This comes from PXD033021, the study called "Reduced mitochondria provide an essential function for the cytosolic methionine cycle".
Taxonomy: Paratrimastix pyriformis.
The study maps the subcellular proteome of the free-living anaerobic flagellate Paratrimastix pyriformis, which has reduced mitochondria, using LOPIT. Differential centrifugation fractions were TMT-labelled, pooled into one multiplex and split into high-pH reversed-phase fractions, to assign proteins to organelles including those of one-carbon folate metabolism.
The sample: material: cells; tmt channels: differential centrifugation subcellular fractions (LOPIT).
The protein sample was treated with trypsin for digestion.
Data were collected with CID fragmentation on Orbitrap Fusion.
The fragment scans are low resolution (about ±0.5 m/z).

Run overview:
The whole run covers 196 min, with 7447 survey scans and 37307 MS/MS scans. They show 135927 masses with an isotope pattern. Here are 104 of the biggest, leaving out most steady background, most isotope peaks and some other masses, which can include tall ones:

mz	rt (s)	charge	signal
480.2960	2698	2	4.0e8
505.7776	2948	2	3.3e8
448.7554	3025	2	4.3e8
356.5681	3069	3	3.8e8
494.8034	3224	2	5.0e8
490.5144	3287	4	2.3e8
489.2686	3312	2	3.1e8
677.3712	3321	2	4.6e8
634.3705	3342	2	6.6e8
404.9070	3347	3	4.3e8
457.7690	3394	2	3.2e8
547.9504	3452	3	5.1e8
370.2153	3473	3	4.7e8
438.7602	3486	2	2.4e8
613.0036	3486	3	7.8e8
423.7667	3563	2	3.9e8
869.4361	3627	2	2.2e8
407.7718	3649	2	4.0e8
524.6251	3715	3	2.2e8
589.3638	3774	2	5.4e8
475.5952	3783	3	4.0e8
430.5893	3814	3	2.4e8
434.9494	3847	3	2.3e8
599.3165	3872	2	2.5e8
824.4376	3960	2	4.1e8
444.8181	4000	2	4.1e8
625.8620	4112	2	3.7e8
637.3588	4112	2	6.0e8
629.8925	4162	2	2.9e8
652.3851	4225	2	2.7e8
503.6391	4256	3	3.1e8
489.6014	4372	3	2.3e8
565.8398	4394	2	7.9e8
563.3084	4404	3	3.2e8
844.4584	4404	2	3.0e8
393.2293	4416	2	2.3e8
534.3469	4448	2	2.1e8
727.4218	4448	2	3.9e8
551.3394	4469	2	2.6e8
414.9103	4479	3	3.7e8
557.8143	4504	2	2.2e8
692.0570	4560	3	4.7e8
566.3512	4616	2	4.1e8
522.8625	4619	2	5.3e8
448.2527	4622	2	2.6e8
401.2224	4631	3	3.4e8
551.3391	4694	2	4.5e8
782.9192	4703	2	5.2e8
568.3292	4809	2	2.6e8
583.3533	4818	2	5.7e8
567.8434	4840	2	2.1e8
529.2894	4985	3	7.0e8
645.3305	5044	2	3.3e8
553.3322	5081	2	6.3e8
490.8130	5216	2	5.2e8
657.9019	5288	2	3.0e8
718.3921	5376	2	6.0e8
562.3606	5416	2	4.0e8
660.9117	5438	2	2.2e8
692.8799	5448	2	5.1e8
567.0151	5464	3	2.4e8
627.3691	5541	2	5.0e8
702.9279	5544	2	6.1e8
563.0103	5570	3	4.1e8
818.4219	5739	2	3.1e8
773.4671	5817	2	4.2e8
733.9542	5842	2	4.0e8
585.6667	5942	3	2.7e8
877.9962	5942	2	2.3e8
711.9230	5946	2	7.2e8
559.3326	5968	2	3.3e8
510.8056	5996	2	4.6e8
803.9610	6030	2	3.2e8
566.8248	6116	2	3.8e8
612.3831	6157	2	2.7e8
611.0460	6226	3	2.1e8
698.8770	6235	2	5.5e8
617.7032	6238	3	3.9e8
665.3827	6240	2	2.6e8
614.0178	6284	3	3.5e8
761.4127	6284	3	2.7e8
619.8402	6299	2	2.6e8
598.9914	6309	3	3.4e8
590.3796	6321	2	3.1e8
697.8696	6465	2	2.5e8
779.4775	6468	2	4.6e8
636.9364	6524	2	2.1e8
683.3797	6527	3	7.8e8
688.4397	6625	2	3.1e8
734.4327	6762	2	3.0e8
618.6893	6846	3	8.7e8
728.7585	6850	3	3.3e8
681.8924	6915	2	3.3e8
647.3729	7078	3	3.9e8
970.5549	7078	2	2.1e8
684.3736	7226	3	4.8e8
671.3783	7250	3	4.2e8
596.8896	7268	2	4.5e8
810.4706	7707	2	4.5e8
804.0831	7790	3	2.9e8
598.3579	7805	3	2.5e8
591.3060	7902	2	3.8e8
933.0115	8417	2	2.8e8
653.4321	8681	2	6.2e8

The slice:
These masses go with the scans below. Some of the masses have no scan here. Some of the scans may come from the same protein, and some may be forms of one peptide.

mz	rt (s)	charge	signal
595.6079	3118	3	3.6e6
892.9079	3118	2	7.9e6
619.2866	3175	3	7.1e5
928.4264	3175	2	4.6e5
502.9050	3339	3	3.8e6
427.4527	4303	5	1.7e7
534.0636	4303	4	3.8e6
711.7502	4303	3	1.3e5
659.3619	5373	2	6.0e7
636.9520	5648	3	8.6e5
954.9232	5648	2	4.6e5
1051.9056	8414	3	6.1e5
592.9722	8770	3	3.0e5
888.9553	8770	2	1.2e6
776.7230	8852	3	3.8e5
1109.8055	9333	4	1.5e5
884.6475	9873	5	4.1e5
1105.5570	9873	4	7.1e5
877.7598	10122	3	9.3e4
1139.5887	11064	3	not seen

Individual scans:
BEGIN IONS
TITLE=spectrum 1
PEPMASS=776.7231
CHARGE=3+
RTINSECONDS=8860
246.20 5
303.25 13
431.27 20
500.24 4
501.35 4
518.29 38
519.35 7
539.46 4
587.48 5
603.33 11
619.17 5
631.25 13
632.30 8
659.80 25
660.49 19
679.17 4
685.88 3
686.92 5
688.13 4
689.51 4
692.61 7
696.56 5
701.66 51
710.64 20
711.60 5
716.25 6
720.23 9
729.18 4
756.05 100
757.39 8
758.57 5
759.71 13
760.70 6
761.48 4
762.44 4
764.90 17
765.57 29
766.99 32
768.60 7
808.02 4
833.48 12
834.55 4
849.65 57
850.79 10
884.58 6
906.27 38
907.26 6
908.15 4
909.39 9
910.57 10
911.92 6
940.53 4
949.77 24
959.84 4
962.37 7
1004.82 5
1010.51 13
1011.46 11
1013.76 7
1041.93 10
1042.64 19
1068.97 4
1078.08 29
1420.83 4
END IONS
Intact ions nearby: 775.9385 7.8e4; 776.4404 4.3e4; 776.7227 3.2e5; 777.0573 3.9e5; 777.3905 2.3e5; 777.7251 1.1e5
Fragment ions: y2 +AR (246.20), y3 +G (303.25), y4 +Q (431.27), y5 +S (518.29), y6 +L (631.25), y8 +MF (909.39), y9 +T (1010.51), b5 (720.23), b6 +L (833.48), b7 +E (962.37), b9^2 +DQ (603.33), b10^2 +L (659.80), b11^2 +T (710.64), b13^2 +MF (849.65), b14^2 +L (906.27), b15^2 +S (949.77), b16^2 +Q (1013.76), b17^2 +G (1041.93), y5-H2O (500.24), y16-H2O^2 (910.57), b11-H2O^2 (701.66), b12-H2O^2 (766.99), b15-H2O^2 (940.53), y5 13C (519.35), b6 13C (834.55), y9 13C (1011.46)
Potential peptides:
#1 (+229.16)-M(+15.99)GGQTLEDQLTMFLSQGAR | 99%
Source protein: Fascin-like domain-containing protein (PAPYR_8497, A0ABQ8UF56)

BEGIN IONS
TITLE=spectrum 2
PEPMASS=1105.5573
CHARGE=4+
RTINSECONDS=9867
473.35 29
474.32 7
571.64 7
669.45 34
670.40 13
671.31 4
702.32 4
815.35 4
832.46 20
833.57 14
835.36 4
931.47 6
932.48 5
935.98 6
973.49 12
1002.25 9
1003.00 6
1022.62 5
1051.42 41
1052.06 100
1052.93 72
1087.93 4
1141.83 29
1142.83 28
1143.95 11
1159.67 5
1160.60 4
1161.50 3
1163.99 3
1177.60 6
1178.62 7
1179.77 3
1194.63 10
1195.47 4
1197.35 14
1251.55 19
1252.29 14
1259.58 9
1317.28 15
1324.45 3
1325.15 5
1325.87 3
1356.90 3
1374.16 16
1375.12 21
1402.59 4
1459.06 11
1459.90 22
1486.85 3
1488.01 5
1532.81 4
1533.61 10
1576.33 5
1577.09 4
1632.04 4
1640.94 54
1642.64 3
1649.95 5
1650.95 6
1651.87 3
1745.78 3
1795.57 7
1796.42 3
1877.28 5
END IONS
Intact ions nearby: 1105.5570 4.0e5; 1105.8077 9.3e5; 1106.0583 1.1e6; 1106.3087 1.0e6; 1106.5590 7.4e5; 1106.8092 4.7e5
Fragment ions: y2 +PK(+229.16) (473.35), y4 +PV (669.45), y5 +Y (832.46), y6 +V (931.47), y8 +PI (1141.83), y10 +SQ (1356.90), y19^2 (1159.67), b16^2 (1002.25), b17^2 +V (1051.42), b25^2 (1459.06), y11-NH3 (1486.85), y2 13C (474.32), y4 13C (670.40)
Potential peptides:
#1 (+229.16)-DAAGGWETFEMANHQQVPGMEMVGIFSQPIVYPVPK(+229.16) | 90%
Source protein: Fascin-like domain-containing protein (PAPYR_8497, A0ABQ8UF56)

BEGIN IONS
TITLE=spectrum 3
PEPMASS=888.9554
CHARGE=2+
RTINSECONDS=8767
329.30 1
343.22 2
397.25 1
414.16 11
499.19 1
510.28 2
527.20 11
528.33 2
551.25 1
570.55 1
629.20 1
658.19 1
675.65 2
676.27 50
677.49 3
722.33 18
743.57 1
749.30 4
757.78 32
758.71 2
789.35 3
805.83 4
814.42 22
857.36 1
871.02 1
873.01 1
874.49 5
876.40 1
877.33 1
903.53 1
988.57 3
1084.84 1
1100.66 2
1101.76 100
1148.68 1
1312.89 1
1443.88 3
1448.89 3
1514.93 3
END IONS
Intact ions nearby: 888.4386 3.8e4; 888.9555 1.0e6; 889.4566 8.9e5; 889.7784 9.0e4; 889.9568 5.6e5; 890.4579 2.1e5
Fragment ions: y6 (676.27), y7 +I (789.35), y14 (1448.89), b7 (874.49), b8 +N (988.57), b9 +I (1101.76), b12 +PNM (1443.88), b13 +A (1514.93)
Potential peptides:
#1 (+229.16)-VAQTGGMNIPNMALM | 99%
Source protein: Fascin-like domain-containing protein (PAPYR_8497, A0ABQ8UF56)

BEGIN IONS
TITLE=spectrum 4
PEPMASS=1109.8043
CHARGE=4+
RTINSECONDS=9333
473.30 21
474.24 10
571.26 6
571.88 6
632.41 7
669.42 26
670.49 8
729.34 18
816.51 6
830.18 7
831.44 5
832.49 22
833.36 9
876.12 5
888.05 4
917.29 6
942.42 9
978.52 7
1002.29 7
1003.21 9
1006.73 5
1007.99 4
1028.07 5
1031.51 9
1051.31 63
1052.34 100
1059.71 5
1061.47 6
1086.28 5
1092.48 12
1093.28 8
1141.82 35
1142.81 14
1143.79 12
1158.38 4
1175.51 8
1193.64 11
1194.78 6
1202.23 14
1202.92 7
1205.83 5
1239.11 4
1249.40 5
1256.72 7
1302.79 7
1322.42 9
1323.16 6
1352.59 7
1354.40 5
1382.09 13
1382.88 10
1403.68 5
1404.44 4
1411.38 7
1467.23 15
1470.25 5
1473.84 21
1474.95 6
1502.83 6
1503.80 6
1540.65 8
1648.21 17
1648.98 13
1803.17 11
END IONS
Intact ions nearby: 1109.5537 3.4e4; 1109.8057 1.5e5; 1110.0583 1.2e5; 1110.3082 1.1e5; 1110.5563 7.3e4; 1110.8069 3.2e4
Fragment ions: y2 +PK(+229.16) (473.30), y4 +PV (669.42), y5 +Y (832.49), y8 +PIV (1141.82), y8^2 (571.26), b17^2 (1052.34), b23^2 (1382.09), b25^2 +GI (1467.23), b26^2 +F (1540.65), b28^2 +SQ (1648.21), b31^2 +PIV (1803.17), b20-H2O^2 (1193.64), y4 13C (670.49), y5 13C (833.36), y8 13C (1142.81)
Potential peptides:
#1 (+229.16)-DAAGGWETFEMAN(+0.98)HQQVPGM(+15.99)EMVGIFSQPIVYPVPK(+229.16) | 20%
#2 (+229.16)-DAAGGWETFEMANHQ(+0.98)QVPGM(+15.99)EMVGIFSQPIVYPVPK(+229.16) | 15%
#3 (+229.16)-DAAGGWETFEMANHQQ(+0.98)VPGM(+15.99)EMVGIFSQPIVYPVPK(+229.16) | 15%
#4 (+229.16)-DAAGGWETFEMAN(+0.98)HQQVPGMEM(+15.99)VGIFSQPIVYPVPK(+229.16) | 15%
Same sequence; the site is what is uncertain.
Source protein: Fascin-like domain-containing protein (PAPYR_8497, A0ABQ8UF56), if the peptide is right

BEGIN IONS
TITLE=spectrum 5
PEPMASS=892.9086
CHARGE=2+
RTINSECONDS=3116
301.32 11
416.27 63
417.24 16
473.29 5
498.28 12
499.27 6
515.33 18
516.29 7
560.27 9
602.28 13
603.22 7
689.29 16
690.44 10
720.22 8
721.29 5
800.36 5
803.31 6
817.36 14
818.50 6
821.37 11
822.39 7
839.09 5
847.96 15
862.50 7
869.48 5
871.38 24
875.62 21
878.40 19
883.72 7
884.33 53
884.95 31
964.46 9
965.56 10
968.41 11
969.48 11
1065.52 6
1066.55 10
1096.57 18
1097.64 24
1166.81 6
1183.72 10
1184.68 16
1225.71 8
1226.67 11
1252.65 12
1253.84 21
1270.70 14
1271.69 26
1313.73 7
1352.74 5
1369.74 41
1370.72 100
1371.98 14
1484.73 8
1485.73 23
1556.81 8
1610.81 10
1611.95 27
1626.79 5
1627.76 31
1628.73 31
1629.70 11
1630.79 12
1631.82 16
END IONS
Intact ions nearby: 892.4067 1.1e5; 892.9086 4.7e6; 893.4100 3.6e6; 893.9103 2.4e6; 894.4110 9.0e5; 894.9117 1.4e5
Fragment ions: y4 (515.33), y5 +S (602.28), y6 +S (689.29), y7 +Q (817.36), y8 +F (964.46), y9 +T (1065.52), y10 +C(+57.02) (1225.71), y12 +GS (1369.74), y13 +D (1484.73), b1 +(+229.16)-A (301.32), b2 +D (416.27), b3 +G (473.29), b4 +S (560.27), b5 +C(+57.02) (720.22), b6 +T (821.37), b7 +F (968.41), b8 +Q (1096.57), b9 +S (1183.72), b10 +S (1270.70), b13 +PNE (1610.81), y4-NH3 (498.28), y7-NH3 (800.36), y12-NH3 (1352.74), b6-H2O (803.31), b10-H2O (1252.65), parent-H2O^2 (884.33), b2 13C (417.24), y4-NH3 13C (499.27), y4 13C (516.29), b5 13C (721.29), y7 13C (818.50), b6 13C (822.39)
Potential peptides:
#1 (+229.16)-ADGSC(+57.02)TFQSSPNER | 99%
Source protein: Fascin-like domain-containing protein (PAPYR_8497, A0ABQ8UF56)

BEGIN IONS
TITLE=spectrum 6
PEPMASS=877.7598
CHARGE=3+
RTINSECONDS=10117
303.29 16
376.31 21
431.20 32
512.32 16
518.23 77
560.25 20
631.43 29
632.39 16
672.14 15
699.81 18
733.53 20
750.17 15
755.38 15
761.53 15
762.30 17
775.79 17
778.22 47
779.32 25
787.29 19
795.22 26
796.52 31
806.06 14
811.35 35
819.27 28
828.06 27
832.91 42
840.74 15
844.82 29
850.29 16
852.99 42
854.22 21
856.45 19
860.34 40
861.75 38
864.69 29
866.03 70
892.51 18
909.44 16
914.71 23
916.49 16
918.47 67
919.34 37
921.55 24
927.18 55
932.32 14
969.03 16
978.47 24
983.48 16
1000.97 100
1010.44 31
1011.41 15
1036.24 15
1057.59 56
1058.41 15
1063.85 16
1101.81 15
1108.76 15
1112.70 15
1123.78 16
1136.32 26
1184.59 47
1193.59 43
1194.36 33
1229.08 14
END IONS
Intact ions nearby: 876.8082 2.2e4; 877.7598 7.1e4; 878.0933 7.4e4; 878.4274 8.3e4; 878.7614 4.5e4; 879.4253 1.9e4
Compared with scan 1, this peptide measures about 303.11 Da heavier. Shared peaks include that scan's y3, y4, y5, y6, y8 and y9. Shifted by that mass, divided by the ion's charge: scan 1's b10^2 to 811.35 (b13^2 here), b11^2 to 861.75 (b14^2 here), b13^2 to 1000.97 (b16^2 here), b14^2 to 1057.59 (b17^2 here), b17^2 to 1193.59 (b20^2 here).
Fragment ions: y3 +GAR (303.29), y4 +Q (431.20), y5 +S (518.23), y6 +L (631.43), y7 +F (778.22), y8 +M (909.44), y9 +T (1010.44), y10 +L (1123.78), b13^2 (811.35), b14^2 +T (861.75), b15^2 +M (927.18), b16^2 +F (1000.97), b17^2 +L (1057.59), b20^2 +SQG (1193.59), b21^2 +A (1229.08), b14-H2O^2 (852.99), b15-H2O^2 (918.47), b20-H2O^2 (1184.59), y21^2 or b9 (1136.32), y6 13C (632.39), y7 13C (779.32), y9 13C (1011.41)
Potential peptides:
#1 (+229.16)-MGMMGGQTLEDQLTMFLSQGAR | 90%
Source protein: Fascin-like domain-containing protein (PAPYR_8497, A0ABQ8UF56)

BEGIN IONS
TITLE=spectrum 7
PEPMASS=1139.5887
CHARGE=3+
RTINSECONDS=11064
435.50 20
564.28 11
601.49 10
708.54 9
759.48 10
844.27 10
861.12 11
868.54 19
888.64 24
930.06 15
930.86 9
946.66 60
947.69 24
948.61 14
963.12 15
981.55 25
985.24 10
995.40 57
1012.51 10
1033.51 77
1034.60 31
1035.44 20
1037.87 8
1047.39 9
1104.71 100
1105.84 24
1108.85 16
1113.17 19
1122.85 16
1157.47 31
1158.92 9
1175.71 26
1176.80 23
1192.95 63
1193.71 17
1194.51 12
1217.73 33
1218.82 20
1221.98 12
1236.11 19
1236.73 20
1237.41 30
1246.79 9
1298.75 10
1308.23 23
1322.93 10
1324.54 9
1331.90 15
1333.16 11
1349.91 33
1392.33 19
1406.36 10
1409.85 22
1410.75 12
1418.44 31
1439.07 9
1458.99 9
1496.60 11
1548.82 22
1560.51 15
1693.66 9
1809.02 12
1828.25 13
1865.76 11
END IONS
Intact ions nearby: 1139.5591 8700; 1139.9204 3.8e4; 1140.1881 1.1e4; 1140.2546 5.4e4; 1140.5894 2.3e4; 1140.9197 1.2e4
Fragment ions: y3 +IFR (435.50), y4 +E (564.28), y8 (946.66), y9 +S (1033.51), y10 +A (1104.71), y11 +A (1175.71), y12 +F (1322.93), y13 +S (1409.85), b9 (1217.73), b12 +TET (1548.82), b21^2 (1192.95), b22^2 +S (1236.11), b15-H2O^2 (888.64), b26-H2O^2 (1418.44), y22^2 or b20^2 (1157.47), y8 13C (947.69), y9 13C (1034.60), y10 13C (1105.84), y11 13C (1176.80), b9 13C (1218.82), y13 13C (1410.75)
Potential peptides:
#1 (+229.16)-TDSSWQGILTETGSTTLSFAASPLTAEIFR | 90%
Source protein: Uncharacterized protein (PAPYR_3561, A0ABQ8UR42)

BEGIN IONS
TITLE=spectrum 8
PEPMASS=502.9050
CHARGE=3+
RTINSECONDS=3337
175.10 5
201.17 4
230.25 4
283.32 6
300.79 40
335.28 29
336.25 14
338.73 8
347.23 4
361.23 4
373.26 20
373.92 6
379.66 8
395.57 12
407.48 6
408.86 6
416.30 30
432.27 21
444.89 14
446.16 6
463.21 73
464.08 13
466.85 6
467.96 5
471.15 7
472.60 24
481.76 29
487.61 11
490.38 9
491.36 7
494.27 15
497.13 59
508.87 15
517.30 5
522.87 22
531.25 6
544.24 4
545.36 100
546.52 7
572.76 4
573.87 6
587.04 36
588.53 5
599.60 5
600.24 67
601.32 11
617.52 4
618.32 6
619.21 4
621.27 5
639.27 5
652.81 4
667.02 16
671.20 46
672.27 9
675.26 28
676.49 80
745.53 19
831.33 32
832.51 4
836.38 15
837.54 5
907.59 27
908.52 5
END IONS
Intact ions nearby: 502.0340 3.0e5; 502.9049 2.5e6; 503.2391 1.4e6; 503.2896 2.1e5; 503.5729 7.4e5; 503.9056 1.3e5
Fragment ions: y1 +R (175.10), y2 +C(+57.02) (335.28), y3 +Q (463.21), y4 +H (600.24), y4^2 (300.79), y5 +A (671.20), y6 +C(+57.02) (831.33), y6^2 (416.30), y7^2 +M (481.76), y9^2 +AL (573.87), b1 +(+229.16)-M (361.23), b2 +A (432.27), b3 +L (545.36), b4 +M (676.49), b5 +C(+57.02) (836.38), b6 +A (907.59), b7^2 +H (522.87), b8^2 +Q (587.04), b9^2 +C(+57.02) (667.02), y3-NH3 (446.16), a3 (517.30), parent-H2O^3 (497.13), y3 13C (464.08), b3 13C (546.52), y4 13C (601.32), y5 13C (672.27), y6 13C (832.51), b5 13C (837.54), b6 13C (908.52)
Potential peptides:
#1 (+229.16)-MALMC(+57.02)AHQC(+57.02)R | 99%
Source protein: Fascin-like domain-containing protein (PAPYR_8497, A0ABQ8UF56)

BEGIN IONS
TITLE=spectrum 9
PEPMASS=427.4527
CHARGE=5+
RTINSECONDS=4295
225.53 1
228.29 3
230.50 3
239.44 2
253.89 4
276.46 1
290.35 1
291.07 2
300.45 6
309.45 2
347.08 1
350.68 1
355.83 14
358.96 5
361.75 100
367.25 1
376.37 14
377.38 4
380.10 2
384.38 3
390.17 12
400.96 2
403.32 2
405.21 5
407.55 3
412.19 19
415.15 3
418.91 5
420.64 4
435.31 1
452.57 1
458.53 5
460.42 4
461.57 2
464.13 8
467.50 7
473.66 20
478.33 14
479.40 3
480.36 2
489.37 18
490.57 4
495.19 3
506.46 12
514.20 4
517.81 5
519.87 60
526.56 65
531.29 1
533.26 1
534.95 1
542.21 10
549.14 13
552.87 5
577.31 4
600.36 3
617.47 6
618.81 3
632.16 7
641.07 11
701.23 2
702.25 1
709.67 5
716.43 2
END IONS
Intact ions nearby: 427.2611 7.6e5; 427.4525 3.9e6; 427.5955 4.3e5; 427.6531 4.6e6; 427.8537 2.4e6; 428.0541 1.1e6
Fragment ions: y1 +K(+229.16) (376.37), y2 +L (489.37), y3 +Q (617.47), y7^2 (526.56), y11^3 (519.87), b2 +(+229.16)-FT (478.33), b3 +V (577.31), b7^2 (542.21), b7^3 (361.75), b9^2 +PT (641.07), b10^3 +H (473.66), b11^3 +V (506.46), b12^3 +Q (549.14), b2 13C (479.40), y2 13C (490.57)
Potential peptides:
#1 (+229.16)-FTVHRPDPTHVQLK(+229.16) | 99%
Source protein: Fascin-like domain-containing protein (PAPYR_8497, A0ABQ8UF56)

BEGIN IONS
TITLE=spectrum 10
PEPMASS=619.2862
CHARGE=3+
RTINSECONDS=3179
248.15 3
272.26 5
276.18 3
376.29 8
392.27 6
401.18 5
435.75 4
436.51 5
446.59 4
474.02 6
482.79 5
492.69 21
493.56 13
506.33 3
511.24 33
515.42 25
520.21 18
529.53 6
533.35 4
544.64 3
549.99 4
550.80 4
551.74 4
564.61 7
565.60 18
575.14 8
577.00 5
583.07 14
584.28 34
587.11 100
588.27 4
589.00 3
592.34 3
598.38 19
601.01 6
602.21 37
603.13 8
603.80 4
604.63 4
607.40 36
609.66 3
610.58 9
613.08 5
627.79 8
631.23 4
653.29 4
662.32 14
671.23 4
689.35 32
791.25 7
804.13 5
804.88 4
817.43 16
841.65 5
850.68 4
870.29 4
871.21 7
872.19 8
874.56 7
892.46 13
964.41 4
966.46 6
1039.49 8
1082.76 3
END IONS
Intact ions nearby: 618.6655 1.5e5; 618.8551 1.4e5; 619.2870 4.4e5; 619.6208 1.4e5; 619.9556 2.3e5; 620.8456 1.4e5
Relative to scan 5, this peptide measures about 71.03 Da heavier. Recurring here: that scan's y4, y5, y6, y7 and y8. Shifted by that mass: scan 5's b6 to 892.46 (b7 here), b7 to 1039.49 (b8 here).
Fragment ions: y4 (515.42), y5 +S (602.21), y6 +S (689.35), y7 +Q (817.43), y8 +F (964.41), y8^2 (482.79), y9^2 +T (533.35), b7 (892.46), b8 +F (1039.49), b8^2 (520.21), b9^2 +Q (584.28), b10^2 +S (627.79), b8-H2O^2 (511.24), b11-H2O^2 (662.32), y5 13C (603.13)
Potential peptides:
#1 (+229.16)-AADGSC(+57.02)TFQSSPNER | 99%
Source protein: Fascin-like domain-containing protein (PAPYR_8497, A0ABQ8UF56)

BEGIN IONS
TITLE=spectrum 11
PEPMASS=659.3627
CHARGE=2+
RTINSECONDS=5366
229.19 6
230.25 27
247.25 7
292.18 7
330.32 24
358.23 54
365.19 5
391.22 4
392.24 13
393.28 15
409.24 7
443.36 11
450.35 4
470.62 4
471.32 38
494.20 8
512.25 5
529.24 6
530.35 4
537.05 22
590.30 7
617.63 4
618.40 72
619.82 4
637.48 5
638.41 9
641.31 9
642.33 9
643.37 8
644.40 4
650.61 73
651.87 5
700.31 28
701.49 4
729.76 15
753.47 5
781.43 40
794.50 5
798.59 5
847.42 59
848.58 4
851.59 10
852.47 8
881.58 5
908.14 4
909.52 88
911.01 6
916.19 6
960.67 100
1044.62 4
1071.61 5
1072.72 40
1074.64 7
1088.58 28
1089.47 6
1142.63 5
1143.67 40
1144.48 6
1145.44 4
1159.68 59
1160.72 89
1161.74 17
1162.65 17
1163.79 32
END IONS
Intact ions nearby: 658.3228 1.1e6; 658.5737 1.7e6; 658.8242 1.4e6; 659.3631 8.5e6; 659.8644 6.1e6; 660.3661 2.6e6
Fragment ions: y3 +YAR (409.24), y5 +YQ (700.31), y6 +F (847.42), y7 +L (960.67), b1 +(+229.16)-Q (358.23), b2 +L (471.32), b3 +F (618.40), b4 +Y (781.43), b5 +Q (909.52), b6 +Y (1072.72), b7 +A (1143.67), y2-NH3 (229.19), y3-H2O (391.22), y3-NH3 (392.24), a1 (330.32), a2 (443.36), a3 (590.30), a4 (753.47), a5 (881.58), a6 (1044.62), parent-H2O^2 (650.61), y5 13C (701.49), y6 13C (848.58), b7 13C (1144.48)
Potential peptides:
#1 (+229.16)-QLFYQYAR | 99%
Source protein: Fascin-like domain-containing protein (PAPYR_8497, A0ABQ8UF56)

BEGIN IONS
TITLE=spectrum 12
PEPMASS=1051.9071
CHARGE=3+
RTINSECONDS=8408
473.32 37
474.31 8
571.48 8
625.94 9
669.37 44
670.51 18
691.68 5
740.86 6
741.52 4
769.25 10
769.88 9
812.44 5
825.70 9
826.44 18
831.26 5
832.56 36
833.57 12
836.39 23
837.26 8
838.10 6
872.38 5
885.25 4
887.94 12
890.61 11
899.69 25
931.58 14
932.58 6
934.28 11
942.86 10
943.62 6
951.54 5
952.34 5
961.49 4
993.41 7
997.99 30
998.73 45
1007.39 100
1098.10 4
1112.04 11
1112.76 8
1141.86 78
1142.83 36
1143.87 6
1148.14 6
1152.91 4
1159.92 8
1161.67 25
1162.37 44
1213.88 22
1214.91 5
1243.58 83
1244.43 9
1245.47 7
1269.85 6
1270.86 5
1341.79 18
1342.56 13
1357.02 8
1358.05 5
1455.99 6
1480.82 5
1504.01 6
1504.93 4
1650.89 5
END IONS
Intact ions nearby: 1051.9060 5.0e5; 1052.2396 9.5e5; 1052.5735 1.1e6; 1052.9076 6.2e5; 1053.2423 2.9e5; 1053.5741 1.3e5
Relative to scan 2, this peptide measures about 1265.50 Da lighter. Shared peaks include scan 2's y2, y4, y5, y6, y8, y10 and y19^2.
Fragment ions: y2 +PK(+229.16) (473.32), y4 +PV (669.37), y5 +Y (832.56), y6 +V (931.58), y8 +PI (1141.86), y8^2 (571.48), y9 +Q (1269.85), y10 +S (1357.02), y11 +F (1504.01), y19^2 (1159.92), b5 (836.39), b9^2 (625.94), b11 +MV (1480.82), b11^2 (740.86), b12^2 +G (769.25), b13 +I (1650.89), b13^2 (825.70), b14^2 +F (899.69), b15^2 +S (942.86), b16^2 +Q (1007.39), b18^2 +PI (1112.04), b19^2 +V (1161.67), b20^2 +Y (1243.58), b14-H2O^2 (890.61), b16-H2O^2 (997.99), y2 13C (474.31), y4 13C (670.51), y5 13C (833.57), b5 13C (837.26), y6 13C (932.58), y8 13C (1142.83), y9 13C (1270.86), y10 13C (1358.05), y11 13C (1504.93)
Potential peptides:
#1 (+229.16)-NHQQVPGMEMVGIFSQPIVYPVPK(+229.16) | 99%
Source protein: Fascin-like domain-containing protein (PAPYR_8497, A0ABQ8UF56)

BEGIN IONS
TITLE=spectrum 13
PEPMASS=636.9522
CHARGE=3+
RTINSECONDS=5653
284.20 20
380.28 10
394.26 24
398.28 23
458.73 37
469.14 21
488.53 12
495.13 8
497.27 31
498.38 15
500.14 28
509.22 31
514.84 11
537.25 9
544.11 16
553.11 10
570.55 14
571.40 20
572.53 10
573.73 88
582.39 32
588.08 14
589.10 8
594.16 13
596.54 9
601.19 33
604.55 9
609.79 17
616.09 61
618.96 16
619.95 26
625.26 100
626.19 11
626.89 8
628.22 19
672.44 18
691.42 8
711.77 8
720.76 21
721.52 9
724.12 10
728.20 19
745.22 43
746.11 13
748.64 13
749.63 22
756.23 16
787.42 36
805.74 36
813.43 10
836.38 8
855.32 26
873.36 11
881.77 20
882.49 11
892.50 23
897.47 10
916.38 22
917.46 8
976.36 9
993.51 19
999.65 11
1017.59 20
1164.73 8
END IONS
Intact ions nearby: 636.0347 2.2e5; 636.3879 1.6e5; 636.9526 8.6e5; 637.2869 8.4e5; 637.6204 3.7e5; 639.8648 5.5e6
Fragment ions: y2 +HQ (284.20), y4 +AN (469.14), y5 +M(+15.99) (616.09), y6 +E (745.22), y7 +F (892.50), y8 +T (993.51), y8^2 (497.27), b4 (544.11), b5 +G (601.19), b6 +W (787.42), b7 +E (916.38), b7^2 (458.73), b8 +T (1017.59), b8^2 (509.22), b9 +F (1164.73), b11^2 +EM(+15.99) (720.76), b12^2 +A (756.23), b13^2 +N (813.43), b14^2 +H (881.77), b9-H2O^2 (573.73), y3 or b2-H2O (398.28), y12^2 or b11-H2O^2 (711.77), y6 13C (746.11), b7 13C (917.46)
Potential peptides:
#1 (+229.16)-DAAGGWETFEM(+15.99)ANHQ | 99%
Source protein: Fascin-like domain-containing protein (PAPYR_8497, A0ABQ8UF56)

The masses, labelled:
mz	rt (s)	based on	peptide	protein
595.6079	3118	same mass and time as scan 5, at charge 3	(+229.16)-ADGSC(+57.02)TFQSSPNER	Fascin-like domain-containing protein (A0ABQ8UF56)
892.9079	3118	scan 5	(+229.16)-ADGSC(+57.02)TFQSSPNER	Fascin-like domain-containing protein (A0ABQ8UF56)
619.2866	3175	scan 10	(+229.16)-AADGSC(+57.02)TFQSSPNER	Fascin-like domain-containing protein (A0ABQ8UF56)
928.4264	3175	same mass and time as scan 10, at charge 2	(+229.16)-AADGSC(+57.02)TFQSSPNER	Fascin-like domain-containing protein (A0ABQ8UF56)
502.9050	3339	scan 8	(+229.16)-MALMC(+57.02)AHQC(+57.02)R	Fascin-like domain-containing protein (A0ABQ8UF56)
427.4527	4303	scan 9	(+229.16)-FTVHRPDPTHVQLK(+229.16)	Fascin-like domain-containing protein (A0ABQ8UF56)
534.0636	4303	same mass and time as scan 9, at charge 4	(+229.16)-FTVHRPDPTHVQLK(+229.16)	Fascin-like domain-containing protein (A0ABQ8UF56)
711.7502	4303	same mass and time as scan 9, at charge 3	(+229.16)-FTVHRPDPTHVQLK(+229.16)	Fascin-like domain-containing protein (A0ABQ8UF56)
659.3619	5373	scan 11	(+229.16)-QLFYQYAR	Fascin-like domain-containing protein (A0ABQ8UF56)
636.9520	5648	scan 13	(+229.16)-DAAGGWETFEM(+15.99)ANHQ	Fascin-like domain-containing protein (A0ABQ8UF56)
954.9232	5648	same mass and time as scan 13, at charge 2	(+229.16)-DAAGGWETFEM(+15.99)ANHQ	Fascin-like domain-containing protein (A0ABQ8UF56)
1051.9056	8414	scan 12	(+229.16)-NHQQVPGMEMVGIFSQPIVYPVPK(+229.16)	Fascin-like domain-containing protein (A0ABQ8UF56)
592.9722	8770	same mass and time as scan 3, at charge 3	(+229.16)-VAQTGGMNIPNMALM	Fascin-like domain-containing protein (A0ABQ8UF56)
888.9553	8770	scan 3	(+229.16)-VAQTGGMNIPNMALM	Fascin-like domain-containing protein (A0ABQ8UF56)
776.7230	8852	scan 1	(+229.16)-M(+15.99)GGQTLEDQLTMFLSQGAR	Fascin-like domain-containing protein (A0ABQ8UF56)
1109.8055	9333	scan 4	(+229.16)-DAAGGWETFEMAN(+0.98)HQQVPGM(+15.99)EMVGIFSQPIVYPVPK(+229.16) (only a guess)	Fascin-like domain-containing protein (A0ABQ8UF56), if the peptide is right
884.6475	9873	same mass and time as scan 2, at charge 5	(+229.16)-DAAGGWETFEMANHQQVPGMEMVGIFSQPIVYPVPK(+229.16)	Fascin-like domain-containing protein (A0ABQ8UF56)
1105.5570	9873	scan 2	(+229.16)-DAAGGWETFEMANHQQVPGMEMVGIFSQPIVYPVPK(+229.16)	Fascin-like domain-containing protein (A0ABQ8UF56)
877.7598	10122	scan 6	(+229.16)-MGMMGGQTLEDQLTMFLSQGAR	Fascin-like domain-containing protein (A0ABQ8UF56)
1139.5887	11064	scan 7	(+229.16)-TDSSWQGILTETGSTTLSFAASPLTAEIFR	Uncharacterized protein (A0ABQ8UR42)

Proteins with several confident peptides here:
- Scans 1, 2, 3, 5, 6, 8, 9, 10, 11, 12 and 13: 11 peptides of Fascin-like domain-containing protein (PAPYR_8497, A0ABQ8UF56). These scans cover residues 4-25, 57-77, 90-97, 286-300, 336-371 and 448-461 of its 493 residues. Scan 4 may belong here too.